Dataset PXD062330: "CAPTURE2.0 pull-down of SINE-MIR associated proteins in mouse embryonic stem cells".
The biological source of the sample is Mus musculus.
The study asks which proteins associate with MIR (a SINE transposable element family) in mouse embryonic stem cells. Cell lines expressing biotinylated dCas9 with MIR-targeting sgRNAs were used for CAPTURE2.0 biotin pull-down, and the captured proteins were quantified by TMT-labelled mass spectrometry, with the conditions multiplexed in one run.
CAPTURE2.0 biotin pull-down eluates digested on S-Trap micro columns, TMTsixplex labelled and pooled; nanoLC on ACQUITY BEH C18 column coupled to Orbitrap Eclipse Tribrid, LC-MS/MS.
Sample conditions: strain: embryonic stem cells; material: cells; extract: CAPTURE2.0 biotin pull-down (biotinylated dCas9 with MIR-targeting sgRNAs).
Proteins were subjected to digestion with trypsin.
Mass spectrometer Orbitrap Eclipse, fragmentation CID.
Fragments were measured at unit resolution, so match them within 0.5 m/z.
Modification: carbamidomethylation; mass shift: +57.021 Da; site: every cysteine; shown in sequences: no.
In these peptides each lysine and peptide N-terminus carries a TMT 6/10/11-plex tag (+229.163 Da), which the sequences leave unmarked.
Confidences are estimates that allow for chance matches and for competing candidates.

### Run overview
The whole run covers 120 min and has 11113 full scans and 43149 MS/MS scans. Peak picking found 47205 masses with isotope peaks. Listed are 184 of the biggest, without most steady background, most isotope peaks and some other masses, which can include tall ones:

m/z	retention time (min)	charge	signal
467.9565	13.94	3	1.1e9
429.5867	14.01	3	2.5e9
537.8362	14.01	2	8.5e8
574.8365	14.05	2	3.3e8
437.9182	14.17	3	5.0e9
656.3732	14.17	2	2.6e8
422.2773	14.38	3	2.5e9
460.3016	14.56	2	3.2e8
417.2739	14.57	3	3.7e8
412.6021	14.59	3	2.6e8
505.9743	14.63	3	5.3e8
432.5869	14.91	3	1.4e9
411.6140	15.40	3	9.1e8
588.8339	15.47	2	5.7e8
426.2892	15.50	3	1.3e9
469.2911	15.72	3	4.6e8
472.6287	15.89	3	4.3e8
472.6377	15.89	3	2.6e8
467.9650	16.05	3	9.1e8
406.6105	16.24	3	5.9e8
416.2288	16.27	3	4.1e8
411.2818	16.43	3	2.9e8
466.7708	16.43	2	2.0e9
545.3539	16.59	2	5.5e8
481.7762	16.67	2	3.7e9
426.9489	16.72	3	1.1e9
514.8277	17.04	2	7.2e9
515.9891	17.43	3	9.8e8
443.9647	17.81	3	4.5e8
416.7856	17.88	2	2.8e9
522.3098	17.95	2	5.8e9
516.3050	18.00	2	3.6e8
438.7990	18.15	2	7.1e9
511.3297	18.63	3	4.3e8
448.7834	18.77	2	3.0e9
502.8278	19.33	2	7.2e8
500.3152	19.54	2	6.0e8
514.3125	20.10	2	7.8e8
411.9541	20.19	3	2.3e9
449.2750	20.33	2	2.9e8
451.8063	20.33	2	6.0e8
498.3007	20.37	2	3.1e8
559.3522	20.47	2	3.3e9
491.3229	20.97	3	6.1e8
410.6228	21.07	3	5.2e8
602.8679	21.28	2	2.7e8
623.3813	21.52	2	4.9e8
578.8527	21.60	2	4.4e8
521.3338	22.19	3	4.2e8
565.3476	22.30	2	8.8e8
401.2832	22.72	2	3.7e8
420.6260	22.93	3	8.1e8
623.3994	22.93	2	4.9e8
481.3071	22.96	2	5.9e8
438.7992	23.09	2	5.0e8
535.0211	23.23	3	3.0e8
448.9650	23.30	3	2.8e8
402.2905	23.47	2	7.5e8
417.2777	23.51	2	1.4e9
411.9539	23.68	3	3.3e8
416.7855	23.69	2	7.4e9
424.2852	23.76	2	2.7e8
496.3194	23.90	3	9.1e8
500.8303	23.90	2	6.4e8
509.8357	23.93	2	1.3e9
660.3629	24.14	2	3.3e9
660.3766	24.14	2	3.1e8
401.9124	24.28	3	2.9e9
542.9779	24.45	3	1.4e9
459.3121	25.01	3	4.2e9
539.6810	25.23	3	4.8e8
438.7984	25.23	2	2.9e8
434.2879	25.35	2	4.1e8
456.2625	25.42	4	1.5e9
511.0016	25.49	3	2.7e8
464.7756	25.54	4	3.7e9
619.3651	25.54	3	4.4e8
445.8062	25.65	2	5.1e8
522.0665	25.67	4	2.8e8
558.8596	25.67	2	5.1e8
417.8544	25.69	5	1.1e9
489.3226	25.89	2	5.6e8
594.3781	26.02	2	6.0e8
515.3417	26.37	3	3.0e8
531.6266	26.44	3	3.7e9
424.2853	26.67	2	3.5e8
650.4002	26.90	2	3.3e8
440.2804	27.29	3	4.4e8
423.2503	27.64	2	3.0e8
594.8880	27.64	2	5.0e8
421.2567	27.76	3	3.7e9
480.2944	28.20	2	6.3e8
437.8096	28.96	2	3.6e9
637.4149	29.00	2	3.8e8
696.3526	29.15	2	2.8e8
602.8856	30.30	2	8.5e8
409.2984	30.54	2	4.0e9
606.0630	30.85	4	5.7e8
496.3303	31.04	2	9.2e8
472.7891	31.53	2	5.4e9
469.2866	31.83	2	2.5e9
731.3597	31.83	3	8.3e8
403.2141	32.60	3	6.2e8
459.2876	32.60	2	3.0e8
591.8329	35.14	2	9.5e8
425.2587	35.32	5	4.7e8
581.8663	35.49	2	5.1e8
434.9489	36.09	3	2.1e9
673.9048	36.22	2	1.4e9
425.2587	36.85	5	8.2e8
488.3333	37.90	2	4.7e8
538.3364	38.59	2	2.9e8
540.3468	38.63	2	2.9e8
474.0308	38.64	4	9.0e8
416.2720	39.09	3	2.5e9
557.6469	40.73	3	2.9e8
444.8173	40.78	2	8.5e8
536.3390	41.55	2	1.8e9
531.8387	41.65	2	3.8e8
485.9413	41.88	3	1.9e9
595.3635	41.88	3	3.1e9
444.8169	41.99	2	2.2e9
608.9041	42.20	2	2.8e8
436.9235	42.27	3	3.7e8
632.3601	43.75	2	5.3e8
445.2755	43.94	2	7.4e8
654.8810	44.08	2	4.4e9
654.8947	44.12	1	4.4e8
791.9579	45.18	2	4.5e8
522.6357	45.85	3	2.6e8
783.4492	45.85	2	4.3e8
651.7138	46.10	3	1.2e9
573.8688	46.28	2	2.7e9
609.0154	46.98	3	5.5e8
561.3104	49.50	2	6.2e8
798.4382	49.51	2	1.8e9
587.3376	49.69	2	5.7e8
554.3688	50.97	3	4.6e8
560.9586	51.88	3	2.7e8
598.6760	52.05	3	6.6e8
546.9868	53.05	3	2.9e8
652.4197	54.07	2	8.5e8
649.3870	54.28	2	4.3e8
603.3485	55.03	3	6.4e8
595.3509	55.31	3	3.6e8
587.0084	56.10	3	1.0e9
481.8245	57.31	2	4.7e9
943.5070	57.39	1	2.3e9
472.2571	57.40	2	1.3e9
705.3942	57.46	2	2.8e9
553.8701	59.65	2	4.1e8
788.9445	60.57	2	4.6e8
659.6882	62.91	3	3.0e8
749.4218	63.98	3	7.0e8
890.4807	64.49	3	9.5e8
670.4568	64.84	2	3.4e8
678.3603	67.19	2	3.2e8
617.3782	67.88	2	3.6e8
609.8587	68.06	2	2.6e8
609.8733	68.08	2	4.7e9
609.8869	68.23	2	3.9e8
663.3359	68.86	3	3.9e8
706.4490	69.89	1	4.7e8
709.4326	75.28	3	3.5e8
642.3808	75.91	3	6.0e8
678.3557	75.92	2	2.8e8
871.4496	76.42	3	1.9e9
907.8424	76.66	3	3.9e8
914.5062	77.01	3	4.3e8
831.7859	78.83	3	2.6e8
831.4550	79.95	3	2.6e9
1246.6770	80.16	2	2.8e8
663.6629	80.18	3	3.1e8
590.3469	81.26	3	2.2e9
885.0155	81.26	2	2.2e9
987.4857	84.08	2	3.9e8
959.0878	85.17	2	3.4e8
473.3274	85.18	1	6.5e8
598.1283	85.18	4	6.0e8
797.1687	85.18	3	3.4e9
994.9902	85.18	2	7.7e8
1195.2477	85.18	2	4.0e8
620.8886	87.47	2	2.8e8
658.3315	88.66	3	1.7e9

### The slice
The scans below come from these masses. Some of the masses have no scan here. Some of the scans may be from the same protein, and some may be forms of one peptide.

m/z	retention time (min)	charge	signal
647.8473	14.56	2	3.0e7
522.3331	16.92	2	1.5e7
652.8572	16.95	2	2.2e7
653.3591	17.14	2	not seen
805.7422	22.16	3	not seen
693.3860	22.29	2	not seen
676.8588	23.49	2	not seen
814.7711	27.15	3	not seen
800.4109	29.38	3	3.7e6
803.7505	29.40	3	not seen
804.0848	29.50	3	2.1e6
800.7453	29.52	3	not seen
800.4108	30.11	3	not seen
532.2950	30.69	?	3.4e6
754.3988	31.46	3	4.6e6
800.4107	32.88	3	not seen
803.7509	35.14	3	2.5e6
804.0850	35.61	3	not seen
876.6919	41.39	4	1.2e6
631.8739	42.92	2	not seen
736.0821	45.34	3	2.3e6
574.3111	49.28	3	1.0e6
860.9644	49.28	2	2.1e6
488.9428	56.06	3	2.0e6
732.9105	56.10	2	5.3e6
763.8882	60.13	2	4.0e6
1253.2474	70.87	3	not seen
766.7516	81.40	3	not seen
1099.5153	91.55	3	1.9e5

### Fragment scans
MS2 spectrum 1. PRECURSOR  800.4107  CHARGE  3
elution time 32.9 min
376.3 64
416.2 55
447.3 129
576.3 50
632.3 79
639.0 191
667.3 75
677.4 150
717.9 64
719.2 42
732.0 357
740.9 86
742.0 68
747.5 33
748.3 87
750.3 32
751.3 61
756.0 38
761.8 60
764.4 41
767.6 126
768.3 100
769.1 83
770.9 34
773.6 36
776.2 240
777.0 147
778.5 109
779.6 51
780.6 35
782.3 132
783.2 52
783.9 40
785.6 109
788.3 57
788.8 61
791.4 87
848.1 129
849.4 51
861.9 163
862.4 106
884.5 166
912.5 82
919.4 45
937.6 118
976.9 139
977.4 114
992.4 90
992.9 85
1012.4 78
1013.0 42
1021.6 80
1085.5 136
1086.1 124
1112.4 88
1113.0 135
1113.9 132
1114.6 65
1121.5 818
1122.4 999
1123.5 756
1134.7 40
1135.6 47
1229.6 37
Candidate peptides: {"GESESEAKGEMETEAK": "very strong, 99%"}
Annotation: 376.3 is y1, 416.2 is b2, 447.3 is y2, 576.3 is y3, 632.3 is b4, 639.0 is b8++, 667.3 is b9++, 677.4 is y4, 719.2 is b5, 732.0 is b10++, 740.9 is y9++, 767.6 is y10-H2O++, 776.2 is y10++, 861.9 is b12++, 884.5 is y12++, 912.5 is b13++, 937.6 is y6, 976.9 is b14++, 992.4 is y14++, 1012.4 is b15++

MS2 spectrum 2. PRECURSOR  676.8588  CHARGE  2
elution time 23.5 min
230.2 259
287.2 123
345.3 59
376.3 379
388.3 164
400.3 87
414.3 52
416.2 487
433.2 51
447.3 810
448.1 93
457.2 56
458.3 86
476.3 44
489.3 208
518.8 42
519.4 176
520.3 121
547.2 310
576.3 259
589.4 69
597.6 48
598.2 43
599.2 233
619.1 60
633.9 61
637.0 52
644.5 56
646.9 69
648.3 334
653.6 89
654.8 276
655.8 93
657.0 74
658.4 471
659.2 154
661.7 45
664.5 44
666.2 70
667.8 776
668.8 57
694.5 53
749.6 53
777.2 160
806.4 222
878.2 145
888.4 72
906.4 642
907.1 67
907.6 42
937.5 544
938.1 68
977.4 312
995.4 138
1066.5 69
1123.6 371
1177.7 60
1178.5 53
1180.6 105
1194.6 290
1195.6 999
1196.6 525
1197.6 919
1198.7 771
Against scan 1, the neutral mass is about 1046.51 Da lighter. The peaks in common include scan 1's b2, y1, y2, y3 and y6.
Candidate peptides: {"GEMETEAK": "very strong, 98%"}
Annotation: 287.2 is b1, 376.3 is y1, 388.3 is a2, 416.2 is b2, 447.3 is y2, 519.4 is a3, 547.2 is b3, 576.3 is y3, 667.8 is precursor-H2O++, 806.4 is y5, 888.4 is b6-H2O, 906.4 is b6, 937.5 is y6, 977.4 is b7, 1066.5 is y7

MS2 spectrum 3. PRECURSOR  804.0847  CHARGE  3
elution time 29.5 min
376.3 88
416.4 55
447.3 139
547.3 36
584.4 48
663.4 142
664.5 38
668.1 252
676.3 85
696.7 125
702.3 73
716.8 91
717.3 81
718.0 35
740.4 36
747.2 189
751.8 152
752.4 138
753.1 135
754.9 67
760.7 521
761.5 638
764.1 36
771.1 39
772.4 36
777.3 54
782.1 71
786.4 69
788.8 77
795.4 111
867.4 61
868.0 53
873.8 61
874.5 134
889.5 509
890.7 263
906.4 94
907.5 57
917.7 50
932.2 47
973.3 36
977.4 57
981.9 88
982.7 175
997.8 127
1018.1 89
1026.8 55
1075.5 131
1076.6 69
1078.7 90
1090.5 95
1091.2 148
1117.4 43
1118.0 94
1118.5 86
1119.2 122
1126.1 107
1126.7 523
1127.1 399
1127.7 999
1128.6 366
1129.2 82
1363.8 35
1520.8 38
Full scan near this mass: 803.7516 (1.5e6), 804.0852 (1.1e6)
Candidate peptides: {"GEMETEAKGEPESEAK picked at isotope +1": "very strong, 99%"}
Annotation: 376.3 is y1, 416.4 is b2, 447.3 is y2, 547.3 is b3, 663.4 is y4, 664.5 is y4 isotope, 668.1 is b8++, 676.3 is b4, 696.7 is b9++, 716.8 is y9++, 760.7 is b10++, 777.3 is b5, 867.4 is y12++, 873.8 is b12++, 889.5 is y6, 906.4 is b6, 907.5 is b6 isotope, 917.7 is b13++, 932.2 is y13++, 977.4 is b7, 981.9 is b14++, 997.8 is y14++, 1075.5 is y8, 1076.6 is y8 isotope, 1520.8 is b10

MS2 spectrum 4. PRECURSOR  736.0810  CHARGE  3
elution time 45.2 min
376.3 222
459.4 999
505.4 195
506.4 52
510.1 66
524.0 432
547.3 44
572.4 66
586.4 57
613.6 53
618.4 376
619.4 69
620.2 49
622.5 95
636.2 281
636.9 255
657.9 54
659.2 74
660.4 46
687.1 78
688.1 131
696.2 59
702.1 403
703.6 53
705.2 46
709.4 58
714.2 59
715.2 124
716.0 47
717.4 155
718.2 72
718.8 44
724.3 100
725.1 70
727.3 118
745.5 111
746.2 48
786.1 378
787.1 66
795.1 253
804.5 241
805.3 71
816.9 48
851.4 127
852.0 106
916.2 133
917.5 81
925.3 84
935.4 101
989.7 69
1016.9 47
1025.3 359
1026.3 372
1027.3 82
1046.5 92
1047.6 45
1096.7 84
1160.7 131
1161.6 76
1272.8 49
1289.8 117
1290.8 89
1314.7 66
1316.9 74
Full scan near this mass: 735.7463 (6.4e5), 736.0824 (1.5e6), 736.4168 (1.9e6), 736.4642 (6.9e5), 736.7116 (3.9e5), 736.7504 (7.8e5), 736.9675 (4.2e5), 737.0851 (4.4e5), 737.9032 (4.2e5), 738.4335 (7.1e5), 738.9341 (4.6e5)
Candidate peptides: {"QKSDEPQMSVLEK": "very strong, 99%"}
Annotation: 376.3 is y1, 459.4 is b4++, 505.4 is y2, 506.4 is y2 isotope, 524.0 is b5++, 618.4 is y3, 619.4 is y3 isotope, 636.2 is b7++ or y9-H2O++, 702.1 is b8++, 717.4 is y4, 718.2 is y4 isotope, 745.5 is b9++, 786.1 is b10-H2O++, 795.1 is b10++, 804.5 is y5, 805.3 is y5 isotope, 851.4 is b11++, 916.2 is b12++ or y12-H2O++, 917.5 is b4 or y6-H2O, 925.3 is y12++, 935.4 is y6, 1046.5 is b5, 1047.6 is b5 isotope, 1160.7 is y8, 1161.6 is y8 isotope, 1289.8 is y9, 1290.8 is y9 isotope

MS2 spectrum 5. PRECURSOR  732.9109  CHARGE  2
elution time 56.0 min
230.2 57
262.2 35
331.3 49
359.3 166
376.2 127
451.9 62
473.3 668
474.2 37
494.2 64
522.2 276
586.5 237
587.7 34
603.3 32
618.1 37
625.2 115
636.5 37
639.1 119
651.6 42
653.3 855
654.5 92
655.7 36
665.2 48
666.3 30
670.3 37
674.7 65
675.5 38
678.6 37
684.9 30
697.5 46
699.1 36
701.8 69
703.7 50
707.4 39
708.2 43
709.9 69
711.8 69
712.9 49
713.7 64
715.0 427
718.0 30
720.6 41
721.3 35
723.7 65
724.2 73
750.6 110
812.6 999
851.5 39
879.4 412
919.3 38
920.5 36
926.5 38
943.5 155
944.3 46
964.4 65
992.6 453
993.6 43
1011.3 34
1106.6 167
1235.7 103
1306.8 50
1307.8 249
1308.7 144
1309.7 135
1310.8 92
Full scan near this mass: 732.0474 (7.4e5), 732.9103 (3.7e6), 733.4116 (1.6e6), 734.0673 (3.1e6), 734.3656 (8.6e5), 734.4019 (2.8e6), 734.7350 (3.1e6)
Candidate peptides: {"EYMPELPK": "very strong, 99%"}
Annotation: 331.3 is a1, 359.3 is b1, 376.2 is y1, 473.3 is y2, 474.2 is y2 isotope, 494.2 is a2, 522.2 is b2, 586.5 is y3, 625.2 is a3, 653.3 is b3, 654.5 is b3 isotope, 697.5 is y4-H2O, 750.6 is b4, 812.6 is y5, 851.5 is a5, 879.4 is b5, 926.5 is y6-NH3, 943.5 is y6, 944.3 is y6 isotope, 992.6 is b6, 993.6 is b6 isotope, 1106.6 is y7

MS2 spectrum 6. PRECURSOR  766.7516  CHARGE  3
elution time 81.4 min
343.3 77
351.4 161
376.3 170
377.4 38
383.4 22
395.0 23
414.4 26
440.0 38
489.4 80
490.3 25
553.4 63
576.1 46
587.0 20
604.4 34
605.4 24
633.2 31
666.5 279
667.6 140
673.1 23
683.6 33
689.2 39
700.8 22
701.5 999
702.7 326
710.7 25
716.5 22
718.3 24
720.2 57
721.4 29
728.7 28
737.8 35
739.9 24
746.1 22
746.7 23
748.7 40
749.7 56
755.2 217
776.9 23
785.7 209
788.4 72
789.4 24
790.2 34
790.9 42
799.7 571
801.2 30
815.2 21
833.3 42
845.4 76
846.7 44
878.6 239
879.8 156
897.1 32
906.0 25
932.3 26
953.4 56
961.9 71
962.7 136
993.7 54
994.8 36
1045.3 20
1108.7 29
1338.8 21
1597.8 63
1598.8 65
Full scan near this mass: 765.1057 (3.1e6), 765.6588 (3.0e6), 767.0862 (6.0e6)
Candidate peptides: {"LPLIVIDDDDDGSPDLK": "very strong, 99%"}
Annotation: 343.3 is b1, 351.4 is y4++, 376.3 is y1, 377.4 is y1 isotope, 489.4 is y2, 490.3 is y2 isotope, 553.4 is b3, 604.4 is y3, 666.5 is b4, 667.6 is b4 isotope, 701.5 is y4, 702.7 is y4 isotope, 788.4 is y5, 789.4 is y5 isotope, 799.7 is b13++, 845.4 is y6, 878.6 is b6, 879.8 is b6 isotope, 993.7 is b7, 994.8 is b7 isotope, 1108.7 is b8, 1338.8 is b10, 1597.8 is b13, 1598.8 is b13 isotope

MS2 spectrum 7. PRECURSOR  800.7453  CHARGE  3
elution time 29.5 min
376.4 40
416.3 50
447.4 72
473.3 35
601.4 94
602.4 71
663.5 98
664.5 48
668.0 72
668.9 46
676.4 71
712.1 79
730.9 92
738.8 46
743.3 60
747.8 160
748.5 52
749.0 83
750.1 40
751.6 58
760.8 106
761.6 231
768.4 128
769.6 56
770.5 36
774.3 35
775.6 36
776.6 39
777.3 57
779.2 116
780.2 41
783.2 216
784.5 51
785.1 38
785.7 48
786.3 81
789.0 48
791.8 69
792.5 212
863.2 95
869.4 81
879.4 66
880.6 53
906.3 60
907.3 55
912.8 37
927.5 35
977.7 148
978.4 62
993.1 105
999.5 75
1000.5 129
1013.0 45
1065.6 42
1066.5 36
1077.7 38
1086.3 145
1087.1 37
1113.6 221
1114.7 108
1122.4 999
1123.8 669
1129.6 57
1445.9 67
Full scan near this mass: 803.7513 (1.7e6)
Candidate peptides: {"GEMETEAKGESESEAK picked at isotope +1": "very strong, 99%"}
Annotation: 376.4 is y1, 416.3 is b2, 447.4 is y2, 663.5 is y4, 664.5 is y4 isotope, 668.0 is b8++, 676.4 is b4, 712.1 is y9++, 747.8 is y10++, 760.8 is b10++, 775.6 is y5-NH3, 792.5 is y5, 869.4 is b12++, 879.4 is y6, 912.8 is b13++, 1065.6 is y8

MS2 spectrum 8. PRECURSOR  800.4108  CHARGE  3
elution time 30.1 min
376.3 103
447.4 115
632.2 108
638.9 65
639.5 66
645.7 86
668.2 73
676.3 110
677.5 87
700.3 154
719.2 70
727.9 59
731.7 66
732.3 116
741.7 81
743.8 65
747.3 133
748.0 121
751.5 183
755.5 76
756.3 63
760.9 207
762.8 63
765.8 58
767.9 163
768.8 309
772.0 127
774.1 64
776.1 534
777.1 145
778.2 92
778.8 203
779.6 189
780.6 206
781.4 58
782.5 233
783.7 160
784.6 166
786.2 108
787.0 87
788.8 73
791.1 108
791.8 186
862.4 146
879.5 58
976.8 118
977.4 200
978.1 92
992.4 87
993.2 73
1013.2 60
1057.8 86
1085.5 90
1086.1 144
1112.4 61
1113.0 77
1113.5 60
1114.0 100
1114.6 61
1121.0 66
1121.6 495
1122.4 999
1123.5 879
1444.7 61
Relative to scan 2, this peptide measures about 1046.51 Da heavier. Shared peaks include that scan's b7, y1 and y2.
Candidate peptides: {"GEMETEAKGESESEAK": "weak, 60%", "GESESEAKGEMETEAK": "very weak, 25%"}
Different peptides fit this precursor.
Annotation (first sequence): 376.3 is y1, 447.4 is y2, 668.2 is b8++, 676.3 is b4, 747.3 is y10++, 760.9 is b10++, 862.4 is y12++ or y6-NH3, 879.5 is y6, 976.8 is b14++, 977.4 is b7, 992.4 is y14++

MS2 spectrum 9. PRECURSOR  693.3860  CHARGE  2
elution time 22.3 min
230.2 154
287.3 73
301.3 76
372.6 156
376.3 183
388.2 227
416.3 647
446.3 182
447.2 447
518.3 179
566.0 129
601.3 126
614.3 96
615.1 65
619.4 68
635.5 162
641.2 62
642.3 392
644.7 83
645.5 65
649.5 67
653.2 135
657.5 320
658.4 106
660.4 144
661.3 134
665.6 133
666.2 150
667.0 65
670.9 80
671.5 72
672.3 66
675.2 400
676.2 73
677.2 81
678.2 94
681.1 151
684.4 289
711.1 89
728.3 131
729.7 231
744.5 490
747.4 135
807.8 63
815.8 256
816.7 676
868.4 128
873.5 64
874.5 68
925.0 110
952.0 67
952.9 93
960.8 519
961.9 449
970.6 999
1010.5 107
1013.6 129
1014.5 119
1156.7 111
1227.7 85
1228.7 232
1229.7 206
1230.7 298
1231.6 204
Candidate peptides: {"GEPEPEAAK": "very strong, 99%"}
Annotation: 287.3 is b1, 376.3 is y1, 388.2 is a2, 416.3 is b2, 447.2 is y2, 518.3 is y3, 614.3 is a4, 642.3 is b4, 684.4 is precursor-H2O++, 744.5 is y5, 868.4 is b6, 873.5 is y6, 970.6 is y7, 1010.5 is b8

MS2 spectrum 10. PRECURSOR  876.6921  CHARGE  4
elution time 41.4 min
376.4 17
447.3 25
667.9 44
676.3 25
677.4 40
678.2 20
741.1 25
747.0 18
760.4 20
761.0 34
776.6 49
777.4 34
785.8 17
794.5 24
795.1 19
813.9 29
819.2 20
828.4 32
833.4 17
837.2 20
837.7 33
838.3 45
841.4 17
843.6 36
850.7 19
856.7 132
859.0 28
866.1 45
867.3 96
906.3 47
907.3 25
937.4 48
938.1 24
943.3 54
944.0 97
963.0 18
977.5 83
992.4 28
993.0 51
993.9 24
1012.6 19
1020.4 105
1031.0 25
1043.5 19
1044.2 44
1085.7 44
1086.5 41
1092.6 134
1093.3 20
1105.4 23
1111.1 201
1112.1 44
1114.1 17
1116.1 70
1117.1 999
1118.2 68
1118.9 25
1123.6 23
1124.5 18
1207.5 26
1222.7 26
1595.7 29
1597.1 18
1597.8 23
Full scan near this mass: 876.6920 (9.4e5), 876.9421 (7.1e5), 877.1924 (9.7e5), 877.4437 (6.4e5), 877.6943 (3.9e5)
Relative to scan 1, the neutral mass is about 1104.53 Da heavier. Recurring here: scan 1's y2, y4, y6, y10++ and y14++.
Candidate peptides: {"GEMETEAKGESESEAKGEMETEAK": "very strong, 99%"}
Annotation: 447.3 is y2, 667.9 is b8++, 676.3 is b4, 677.4 is y4, 678.2 is y4 isotope, 761.0 is b10++, 776.6 is y10++, 856.7 is b18+++, 906.3 is b6, 907.3 is b6 isotope, 937.4 is y6, 992.4 is y14++, 1085.7 is y16++, 1123.6 is y8, 1124.5 is y8 isotope

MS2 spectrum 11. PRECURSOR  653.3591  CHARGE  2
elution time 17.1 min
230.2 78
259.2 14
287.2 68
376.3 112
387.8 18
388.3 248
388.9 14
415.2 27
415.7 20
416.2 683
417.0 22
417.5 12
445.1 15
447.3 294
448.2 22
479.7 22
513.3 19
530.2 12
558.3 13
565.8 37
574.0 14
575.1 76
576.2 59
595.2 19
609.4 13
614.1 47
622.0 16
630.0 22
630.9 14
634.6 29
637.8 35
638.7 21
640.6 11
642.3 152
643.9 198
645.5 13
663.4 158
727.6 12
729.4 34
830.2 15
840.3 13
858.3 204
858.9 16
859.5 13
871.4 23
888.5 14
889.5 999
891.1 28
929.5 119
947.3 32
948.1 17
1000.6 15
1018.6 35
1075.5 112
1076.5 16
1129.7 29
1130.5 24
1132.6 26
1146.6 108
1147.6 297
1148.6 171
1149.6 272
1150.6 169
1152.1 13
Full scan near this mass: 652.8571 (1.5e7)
Candidate peptides: {"GEPESEAK picked at isotope +1": "very strong, 99%"}
Annotation: 287.2 is b1, 376.3 is y1, 388.3 is a2, 416.2 is b2, 447.3 is y2, 448.2 is y2 isotope, 642.3 is b4, 643.9 is precursor-H2O++, 663.4 is y4, 729.4 is b5, 858.3 is b6, 871.4 is y6-H2O, 889.5 is y6, 929.5 is b7, 1018.6 is y7

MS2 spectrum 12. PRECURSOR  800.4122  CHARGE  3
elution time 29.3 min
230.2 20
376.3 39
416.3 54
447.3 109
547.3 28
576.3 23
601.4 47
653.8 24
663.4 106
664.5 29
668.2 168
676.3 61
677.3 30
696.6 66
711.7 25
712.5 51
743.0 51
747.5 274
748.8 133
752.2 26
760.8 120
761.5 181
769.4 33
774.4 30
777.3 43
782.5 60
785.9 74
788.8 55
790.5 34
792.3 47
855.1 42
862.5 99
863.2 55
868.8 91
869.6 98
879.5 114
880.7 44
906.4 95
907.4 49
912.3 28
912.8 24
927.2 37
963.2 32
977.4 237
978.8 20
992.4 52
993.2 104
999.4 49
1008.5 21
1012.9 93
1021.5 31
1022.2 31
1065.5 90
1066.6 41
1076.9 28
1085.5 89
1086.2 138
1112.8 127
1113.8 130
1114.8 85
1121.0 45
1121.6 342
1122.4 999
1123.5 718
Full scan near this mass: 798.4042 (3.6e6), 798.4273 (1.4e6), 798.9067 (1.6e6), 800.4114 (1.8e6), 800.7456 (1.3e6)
Against scan 2, this peptide measures about 1046.51 Da heavier. Shared peaks include scan 2's b2, b3, b6, b7, y1, y2 and y3.
Candidate peptides: {"GEMETEAKGESESEAK": "very strong, 99%"}
Annotation: 376.3 is y1, 416.3 is b2, 447.3 is y2, 547.3 is b3, 576.3 is y3, 663.4 is y4, 664.5 is y4 isotope, 668.2 is b8++, 676.3 is b4, 677.3 is b4 isotope, 747.5 is y10++, 760.8 is b10++, 774.4 is y5-H2O, 777.3 is b5, 862.5 is y12++ or y6-NH3, 868.8 is b12++, 879.5 is y6, 880.7 is y6 isotope, 906.4 is b6, 907.4 is b6 isotope, 927.2 is y13++, 977.4 is b7, 1008.5 is y7, 1012.9 is b15++, 1065.5 is y8, 1066.6 is y8 isotope

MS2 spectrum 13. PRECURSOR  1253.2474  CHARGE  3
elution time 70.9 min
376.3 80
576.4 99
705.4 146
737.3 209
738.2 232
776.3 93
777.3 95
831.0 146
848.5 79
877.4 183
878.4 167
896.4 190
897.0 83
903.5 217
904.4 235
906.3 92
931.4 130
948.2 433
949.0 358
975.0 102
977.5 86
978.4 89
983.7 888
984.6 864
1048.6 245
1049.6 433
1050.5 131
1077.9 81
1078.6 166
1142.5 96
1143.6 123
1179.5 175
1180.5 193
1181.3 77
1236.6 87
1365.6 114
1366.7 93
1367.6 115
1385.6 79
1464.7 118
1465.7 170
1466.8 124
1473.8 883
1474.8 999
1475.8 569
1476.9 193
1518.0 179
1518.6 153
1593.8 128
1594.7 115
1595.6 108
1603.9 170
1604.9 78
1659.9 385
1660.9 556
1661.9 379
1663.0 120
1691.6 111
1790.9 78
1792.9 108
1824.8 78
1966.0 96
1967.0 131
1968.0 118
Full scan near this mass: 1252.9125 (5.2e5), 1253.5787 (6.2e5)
Candidate peptides: {"GEMETEAAMGEVETEAAMGEPEQEITAEEAK picked at isotope +2": "very strong, 99%"}
Annotation: 376.3 is y1, 576.4 is y3, 705.4 is y4, 777.3 is b5, 877.4 is y6, 896.4 is y14++, 903.5 is b15-H2O++, 906.3 is b6, 931.4 is y15++, 948.2 is b16++, 977.5 is b7, 983.7 is b17++, 1048.6 is b8, 1077.9 is b19++, 1179.5 is b9, 1236.6 is b10, 1365.6 is b11, 1366.7 is b11 isotope, 1464.7 is b12, 1473.8 is y11, 1474.8 is y11 isotope, 1593.8 is b13, 1594.7 is b13 isotope, 1659.9 is y13, 1790.9 is y14, 1966.0 is b17, 1967.0 is b17 isotope

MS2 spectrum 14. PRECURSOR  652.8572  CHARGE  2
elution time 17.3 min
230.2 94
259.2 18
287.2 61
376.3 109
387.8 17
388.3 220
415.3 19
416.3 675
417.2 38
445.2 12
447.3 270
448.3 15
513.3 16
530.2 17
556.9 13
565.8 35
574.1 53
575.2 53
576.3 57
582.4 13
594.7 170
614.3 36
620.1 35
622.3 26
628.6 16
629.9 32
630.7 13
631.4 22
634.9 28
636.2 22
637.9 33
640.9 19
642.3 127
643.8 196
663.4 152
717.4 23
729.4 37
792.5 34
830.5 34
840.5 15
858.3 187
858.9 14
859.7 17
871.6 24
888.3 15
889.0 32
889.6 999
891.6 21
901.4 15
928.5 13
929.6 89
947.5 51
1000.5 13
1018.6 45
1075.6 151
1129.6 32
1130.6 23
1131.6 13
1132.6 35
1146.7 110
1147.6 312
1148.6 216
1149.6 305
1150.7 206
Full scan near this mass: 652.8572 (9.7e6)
Candidate peptides: {"GEPESEAK": "very strong, 99%"}
Annotation: 287.2 is b1, 376.3 is y1, 388.3 is a2, 416.3 is b2, 417.2 is b2 isotope, 447.3 is y2, 448.3 is y2 isotope, 576.3 is y3, 614.3 is a4, 642.3 is b4, 643.8 is precursor-H2O++, 663.4 is y4, 729.4 is b5, 792.5 is y5, 830.5 is a6, 840.5 is b6-H2O, 858.3 is b6, 871.6 is y6-H2O, 889.6 is y6, 929.6 is b7, 1018.6 is y7

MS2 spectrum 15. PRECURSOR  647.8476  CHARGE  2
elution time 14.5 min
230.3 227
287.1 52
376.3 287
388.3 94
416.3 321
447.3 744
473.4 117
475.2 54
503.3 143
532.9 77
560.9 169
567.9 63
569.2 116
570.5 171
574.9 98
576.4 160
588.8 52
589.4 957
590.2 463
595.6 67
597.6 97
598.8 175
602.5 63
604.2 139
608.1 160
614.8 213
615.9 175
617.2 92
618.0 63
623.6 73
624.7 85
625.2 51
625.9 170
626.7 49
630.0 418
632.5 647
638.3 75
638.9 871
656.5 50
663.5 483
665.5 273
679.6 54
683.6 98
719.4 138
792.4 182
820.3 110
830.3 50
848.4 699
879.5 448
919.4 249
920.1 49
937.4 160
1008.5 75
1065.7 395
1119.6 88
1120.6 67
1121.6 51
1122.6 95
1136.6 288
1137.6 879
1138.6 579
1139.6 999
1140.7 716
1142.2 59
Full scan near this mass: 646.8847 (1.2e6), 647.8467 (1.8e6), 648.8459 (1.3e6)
Relative to scan 1, this peptide measures about 1104.53 Da lighter. Recurring here: scan 1's b2, b5, y1, y2 and y3.
Candidate peptides: {"GESESEAK": "very strong, 99%"}
Annotation: 287.1 is b1, 376.3 is y1, 388.3 is a2, 416.3 is b2, 447.3 is y2, 475.2 is a3, 503.3 is b3, 576.4 is y3, 638.9 is precursor-H2O++, 663.5 is y4, 719.4 is b5, 792.4 is y5, 830.3 is b6-H2O, 848.4 is b6, 879.5 is y6, 919.4 is b7, 1008.5 is y7

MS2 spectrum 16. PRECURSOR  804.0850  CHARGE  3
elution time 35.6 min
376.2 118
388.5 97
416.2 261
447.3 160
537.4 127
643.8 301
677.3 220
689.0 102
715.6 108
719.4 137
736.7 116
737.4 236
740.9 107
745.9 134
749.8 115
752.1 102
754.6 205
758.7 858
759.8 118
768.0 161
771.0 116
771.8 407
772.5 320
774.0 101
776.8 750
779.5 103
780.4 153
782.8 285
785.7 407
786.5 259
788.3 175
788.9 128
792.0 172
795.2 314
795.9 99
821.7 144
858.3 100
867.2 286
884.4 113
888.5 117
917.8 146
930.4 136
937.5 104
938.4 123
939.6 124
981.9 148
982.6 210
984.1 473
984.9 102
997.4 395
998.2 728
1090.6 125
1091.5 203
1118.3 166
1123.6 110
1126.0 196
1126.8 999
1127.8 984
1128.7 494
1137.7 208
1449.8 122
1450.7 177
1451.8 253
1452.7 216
Candidate peptides: {"GEPESEAKGEMETEAK picked at isotope +1": "very strong, 99%"}
Annotation: 376.2 is y1, 416.2 is b2, 447.3 is y2, 643.8 is b8++, 677.3 is y4, 740.9 is y9++, 776.8 is y10++, 867.2 is b12++, 884.4 is y12++, 917.8 is b13++, 937.5 is y6, 981.9 is b14++, 997.4 is y14++, 1123.6 is y8

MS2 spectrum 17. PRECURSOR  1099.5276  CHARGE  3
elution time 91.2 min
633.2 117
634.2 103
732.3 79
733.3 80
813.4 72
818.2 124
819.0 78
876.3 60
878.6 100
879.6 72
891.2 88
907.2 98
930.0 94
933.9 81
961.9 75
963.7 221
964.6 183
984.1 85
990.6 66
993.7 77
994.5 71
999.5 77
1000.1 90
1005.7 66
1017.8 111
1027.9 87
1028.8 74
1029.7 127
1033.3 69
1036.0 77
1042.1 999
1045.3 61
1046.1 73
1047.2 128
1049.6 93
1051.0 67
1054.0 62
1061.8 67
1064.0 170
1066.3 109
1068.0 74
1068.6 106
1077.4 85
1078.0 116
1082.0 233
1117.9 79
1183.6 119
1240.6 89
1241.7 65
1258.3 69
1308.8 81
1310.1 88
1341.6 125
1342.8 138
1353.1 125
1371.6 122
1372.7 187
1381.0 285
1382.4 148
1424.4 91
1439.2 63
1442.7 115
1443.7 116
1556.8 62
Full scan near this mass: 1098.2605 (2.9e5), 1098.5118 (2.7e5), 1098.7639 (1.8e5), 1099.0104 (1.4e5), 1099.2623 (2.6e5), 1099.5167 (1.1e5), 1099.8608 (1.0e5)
Candidate peptides: no reliable match

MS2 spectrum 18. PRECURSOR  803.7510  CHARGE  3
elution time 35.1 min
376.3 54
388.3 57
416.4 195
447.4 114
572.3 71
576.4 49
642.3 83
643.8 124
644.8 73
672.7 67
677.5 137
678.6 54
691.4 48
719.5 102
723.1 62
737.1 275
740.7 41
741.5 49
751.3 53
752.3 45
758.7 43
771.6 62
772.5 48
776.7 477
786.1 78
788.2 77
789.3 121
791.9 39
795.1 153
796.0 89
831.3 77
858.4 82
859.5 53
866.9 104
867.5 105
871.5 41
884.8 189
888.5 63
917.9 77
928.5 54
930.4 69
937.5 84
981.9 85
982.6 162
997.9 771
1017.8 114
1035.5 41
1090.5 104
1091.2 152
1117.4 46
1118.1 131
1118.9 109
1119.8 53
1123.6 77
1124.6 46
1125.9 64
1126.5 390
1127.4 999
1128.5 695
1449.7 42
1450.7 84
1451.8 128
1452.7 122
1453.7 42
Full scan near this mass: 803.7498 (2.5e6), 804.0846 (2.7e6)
Relative to scan 2, the neutral mass is about 1056.53 Da heavier. The peaks in common include that scan's b2, y1, y2, y3 and y6.
Candidate peptides: {"GEPESEAKGEMETEAK": "very strong, 99%"}
Annotation: 376.3 is y1, 388.3 is a2, 416.4 is b2, 447.4 is y2, 576.4 is y3, 642.3 is b4, 643.8 is b8++, 672.7 is b9++, 677.5 is y4, 678.6 is y4 isotope, 737.1 is b10++, 776.7 is y10++, 789.3 is y5-NH3, 858.4 is b6, 859.5 is b6 isotope, 866.9 is b12++, 884.8 is y12++, 937.5 is y6, 981.9 is b14++, 997.9 is y14++, 1017.8 is b15++, 1123.6 is y8, 1124.6 is y8 isotope

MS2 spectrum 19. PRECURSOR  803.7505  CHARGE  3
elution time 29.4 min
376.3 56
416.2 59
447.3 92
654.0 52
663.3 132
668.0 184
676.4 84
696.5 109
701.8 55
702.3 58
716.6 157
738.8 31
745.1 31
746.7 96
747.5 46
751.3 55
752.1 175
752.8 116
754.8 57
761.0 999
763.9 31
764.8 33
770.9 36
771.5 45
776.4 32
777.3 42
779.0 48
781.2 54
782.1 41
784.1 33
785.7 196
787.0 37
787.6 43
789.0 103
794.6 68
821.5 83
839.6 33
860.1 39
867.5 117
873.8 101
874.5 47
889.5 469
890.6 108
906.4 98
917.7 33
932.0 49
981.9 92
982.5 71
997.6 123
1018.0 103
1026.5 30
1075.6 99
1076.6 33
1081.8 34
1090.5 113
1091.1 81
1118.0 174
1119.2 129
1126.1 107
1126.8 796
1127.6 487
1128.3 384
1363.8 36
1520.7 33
Against scan 2, the neutral mass is about 1056.53 Da heavier. Shared peaks include scan 2's b2, b6, y1 and y2.
Candidate peptides: {"GEMETEAKGEPESEAK": "very strong, 99%"}
Annotation: 376.3 is y1, 416.2 is b2, 447.3 is y2, 663.3 is y4, 668.0 is b8++, 676.4 is b4, 696.5 is b9++, 752.8 is y10++, 761.0 is b10++, 777.3 is b5, 867.5 is y12++, 873.8 is b12++, 889.5 is y6, 890.6 is y6 isotope, 906.4 is b6, 917.7 is b13++, 932.0 is y13++, 981.9 is b14++, 997.6 is y14++, 1075.6 is y8, 1076.6 is y8 isotope, 1520.7 is b10

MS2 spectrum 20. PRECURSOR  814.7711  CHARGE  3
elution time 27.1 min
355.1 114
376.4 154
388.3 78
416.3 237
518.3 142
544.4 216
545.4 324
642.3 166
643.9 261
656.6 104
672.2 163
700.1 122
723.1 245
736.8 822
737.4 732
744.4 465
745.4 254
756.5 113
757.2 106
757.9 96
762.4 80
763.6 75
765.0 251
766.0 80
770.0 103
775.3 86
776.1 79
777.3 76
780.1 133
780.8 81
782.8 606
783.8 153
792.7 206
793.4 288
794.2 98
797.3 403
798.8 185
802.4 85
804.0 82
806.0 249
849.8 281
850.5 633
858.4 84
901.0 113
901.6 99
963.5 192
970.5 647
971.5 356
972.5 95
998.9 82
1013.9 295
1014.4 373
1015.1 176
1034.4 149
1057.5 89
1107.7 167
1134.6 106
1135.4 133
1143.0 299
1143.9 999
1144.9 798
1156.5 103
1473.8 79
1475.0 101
Relative to scan 9, the neutral mass is about 1056.53 Da heavier. Shared peaks include that scan's b2, b4, y1, y3, y5 and y7.
Candidate peptides: {"GEPESEAKGEPEPEAAK": "very strong, 99%"}
Annotation: 376.4 is y1, 388.3 is a2, 416.3 is b2, 518.3 is y3, 642.3 is b4, 643.9 is b8++, 672.2 is b9++, 736.8 is b10++, 744.4 is y5, 745.4 is y5 isotope, 757.2 is y10++, 793.4 is y11++, 849.8 is b12++, 858.4 is b6, 901.0 is y13++, 963.5 is b14++, 970.5 is y7, 971.5 is y7 isotope, 998.9 is b15++, 1014.4 is y15++, 1034.4 is b16++, 1156.5 is y9

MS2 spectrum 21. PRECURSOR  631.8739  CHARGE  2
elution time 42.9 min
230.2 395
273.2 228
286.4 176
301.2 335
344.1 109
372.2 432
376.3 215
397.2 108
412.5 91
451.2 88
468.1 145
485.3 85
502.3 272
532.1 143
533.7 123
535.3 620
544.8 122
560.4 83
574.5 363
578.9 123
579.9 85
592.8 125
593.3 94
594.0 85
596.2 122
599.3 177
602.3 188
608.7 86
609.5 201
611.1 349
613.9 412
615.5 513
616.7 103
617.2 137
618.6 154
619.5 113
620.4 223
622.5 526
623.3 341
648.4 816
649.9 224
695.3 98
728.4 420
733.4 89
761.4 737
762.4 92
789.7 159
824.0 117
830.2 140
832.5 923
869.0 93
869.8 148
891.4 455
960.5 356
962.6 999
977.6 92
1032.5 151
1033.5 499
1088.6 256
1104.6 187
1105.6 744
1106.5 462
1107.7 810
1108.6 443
Candidate peptides: {"AAYLLAQQR": "very strong, 99%"}
Annotation: 273.2 is a1, 301.2 is b1, 372.2 is b2, 485.3 is y4-NH3, 502.3 is y4, 535.3 is b3, 615.5 is y5, 616.7 is y5 isotope, 620.4 is a4, 622.5 is precursor-H2O++, 648.4 is b4, 728.4 is y6, 761.4 is b5, 762.4 is b5 isotope, 832.5 is b6, 891.4 is y7, 960.5 is b7, 962.6 is y8, 1088.6 is b8

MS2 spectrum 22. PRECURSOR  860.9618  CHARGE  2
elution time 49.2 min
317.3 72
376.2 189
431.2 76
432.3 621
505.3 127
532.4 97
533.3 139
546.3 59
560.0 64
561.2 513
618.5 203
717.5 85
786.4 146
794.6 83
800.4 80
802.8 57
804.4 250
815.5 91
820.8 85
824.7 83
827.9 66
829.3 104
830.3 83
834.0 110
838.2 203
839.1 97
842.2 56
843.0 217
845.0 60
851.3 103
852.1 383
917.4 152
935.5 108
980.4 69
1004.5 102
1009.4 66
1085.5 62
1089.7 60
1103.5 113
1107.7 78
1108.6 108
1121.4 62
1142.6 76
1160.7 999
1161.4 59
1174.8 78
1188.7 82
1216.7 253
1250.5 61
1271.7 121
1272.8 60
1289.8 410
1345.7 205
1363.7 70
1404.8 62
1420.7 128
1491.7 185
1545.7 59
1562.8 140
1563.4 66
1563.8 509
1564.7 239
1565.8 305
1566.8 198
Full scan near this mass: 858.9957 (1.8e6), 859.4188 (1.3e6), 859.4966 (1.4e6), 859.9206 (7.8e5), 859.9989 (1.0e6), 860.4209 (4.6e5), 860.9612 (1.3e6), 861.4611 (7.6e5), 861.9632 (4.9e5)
Relative to scan 4, this peptide measures about 485.31 Da lighter. Recurring here: scan 4's y1, y2, y3, y4, y5, y6, y8 and y9. Moved by the same mass: scan 4's b5 to 561.2 (b3 here).
Candidate peptides: {"SDEPQMSVLEK": "very strong, 99%"}
Annotation: 317.3 is b1, 376.2 is y1, 432.3 is b2, 505.3 is y2, 532.4 is y7++, 533.3 is a3, 561.2 is b3, 618.5 is y3, 717.5 is y4, 786.4 is b5, 804.4 is y5, 852.1 is precursor-H2O++, 917.4 is b6, 935.5 is y6, 1004.5 is b7, 1085.5 is b8-H2O, 1103.5 is b8, 1142.6 is y8-H2O, 1160.7 is y8, 1216.7 is b9, 1271.7 is y9-H2O, 1272.8 is y9-H2O isotope, 1289.8 is y9, 1345.7 is b10, 1404.8 is y10

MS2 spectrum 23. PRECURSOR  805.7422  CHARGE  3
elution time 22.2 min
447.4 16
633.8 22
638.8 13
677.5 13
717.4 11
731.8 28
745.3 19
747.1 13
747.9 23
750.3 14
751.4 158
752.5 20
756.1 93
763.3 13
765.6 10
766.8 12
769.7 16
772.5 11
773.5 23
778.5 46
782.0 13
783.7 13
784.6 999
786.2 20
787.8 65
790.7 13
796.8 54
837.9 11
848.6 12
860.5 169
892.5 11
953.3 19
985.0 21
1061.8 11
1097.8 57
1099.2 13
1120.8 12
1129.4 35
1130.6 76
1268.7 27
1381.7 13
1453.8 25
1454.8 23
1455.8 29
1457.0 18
Compared with scan 1, the neutral mass is about 15.99 Da heavier. Recurring here: scan 1's b10++. Shifted by that mass, divided by the ion's charge: scan 1's b14++ to 985.0, y10++ to 784.6.
Candidate peptides: {"GESESEAKGEM(ox)ETEAK": "strong, 90%"}
Annotation: 731.8 is b10++, 784.6 is y10++, 985.0 is b14++

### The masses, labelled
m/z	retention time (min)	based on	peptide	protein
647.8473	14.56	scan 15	GESESEAK	Gcna
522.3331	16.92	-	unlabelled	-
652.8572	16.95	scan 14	GEPESEAK	Gcna
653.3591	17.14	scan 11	GEPESEAK picked at isotope +1	Gcna
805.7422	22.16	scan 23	GESESEAKGEM(ox)ETEAK	Gcna
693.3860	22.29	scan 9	GEPEPEAAK	Gcna
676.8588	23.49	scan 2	GEMETEAK	Gcna
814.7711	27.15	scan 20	GEPESEAKGEPEPEAAK	Gcna
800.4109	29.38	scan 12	GEMETEAKGESESEAK	Gcna
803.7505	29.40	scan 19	GEMETEAKGEPESEAK	Gcna
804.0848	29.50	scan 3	GEMETEAKGEPESEAK picked at isotope +1	Gcna
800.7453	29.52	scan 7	GEMETEAKGESESEAK picked at isotope +1	Gcna
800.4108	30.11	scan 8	GEMETEAKGESESEAK (uncertain)	Gcna, if the peptide is right
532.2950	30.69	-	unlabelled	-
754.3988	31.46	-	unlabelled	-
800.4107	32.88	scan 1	GESESEAKGEMETEAK	Gcna
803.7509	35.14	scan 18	GEPESEAKGEMETEAK	Gcna
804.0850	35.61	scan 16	GEPESEAKGEMETEAK picked at isotope +1	Gcna
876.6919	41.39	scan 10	GEMETEAKGESESEAKGEMETEAK	Gcna
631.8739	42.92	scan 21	AAYLLAQQR	Gcna
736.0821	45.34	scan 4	QKSDEPQMSVLEK	Gcna
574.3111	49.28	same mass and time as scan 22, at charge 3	SDEPQMSVLEK	Gcna
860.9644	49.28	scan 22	SDEPQMSVLEK	Gcna
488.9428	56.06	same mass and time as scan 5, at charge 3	EYMPELPK	Gcna
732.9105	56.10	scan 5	EYMPELPK	Gcna
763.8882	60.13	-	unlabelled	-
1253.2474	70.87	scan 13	GEMETEAAMGEVETEAAMGEPEQEITAEEAK picked at isotope +2	Gcna
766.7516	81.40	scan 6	LPLIVIDDDDDGSPDLK	Gcna
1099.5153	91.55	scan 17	unlabelled	-

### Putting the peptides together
- Scans 1, 2, 3, 4, 5, 6, 7, 9, 10, 11, 12, 13, 14, 15, 16, 18, 19, 20, 21, 22 and 23: 16 peptides of Germ cell nuclear acidic protein (Gcna, A0A1D9BZF0). These scans cover residues 53-60, 106-122, 126-138, 175-182, 207-238, 247-270, 335-382 and 386-394 of its 507 residues. Scan 8 may belong here too.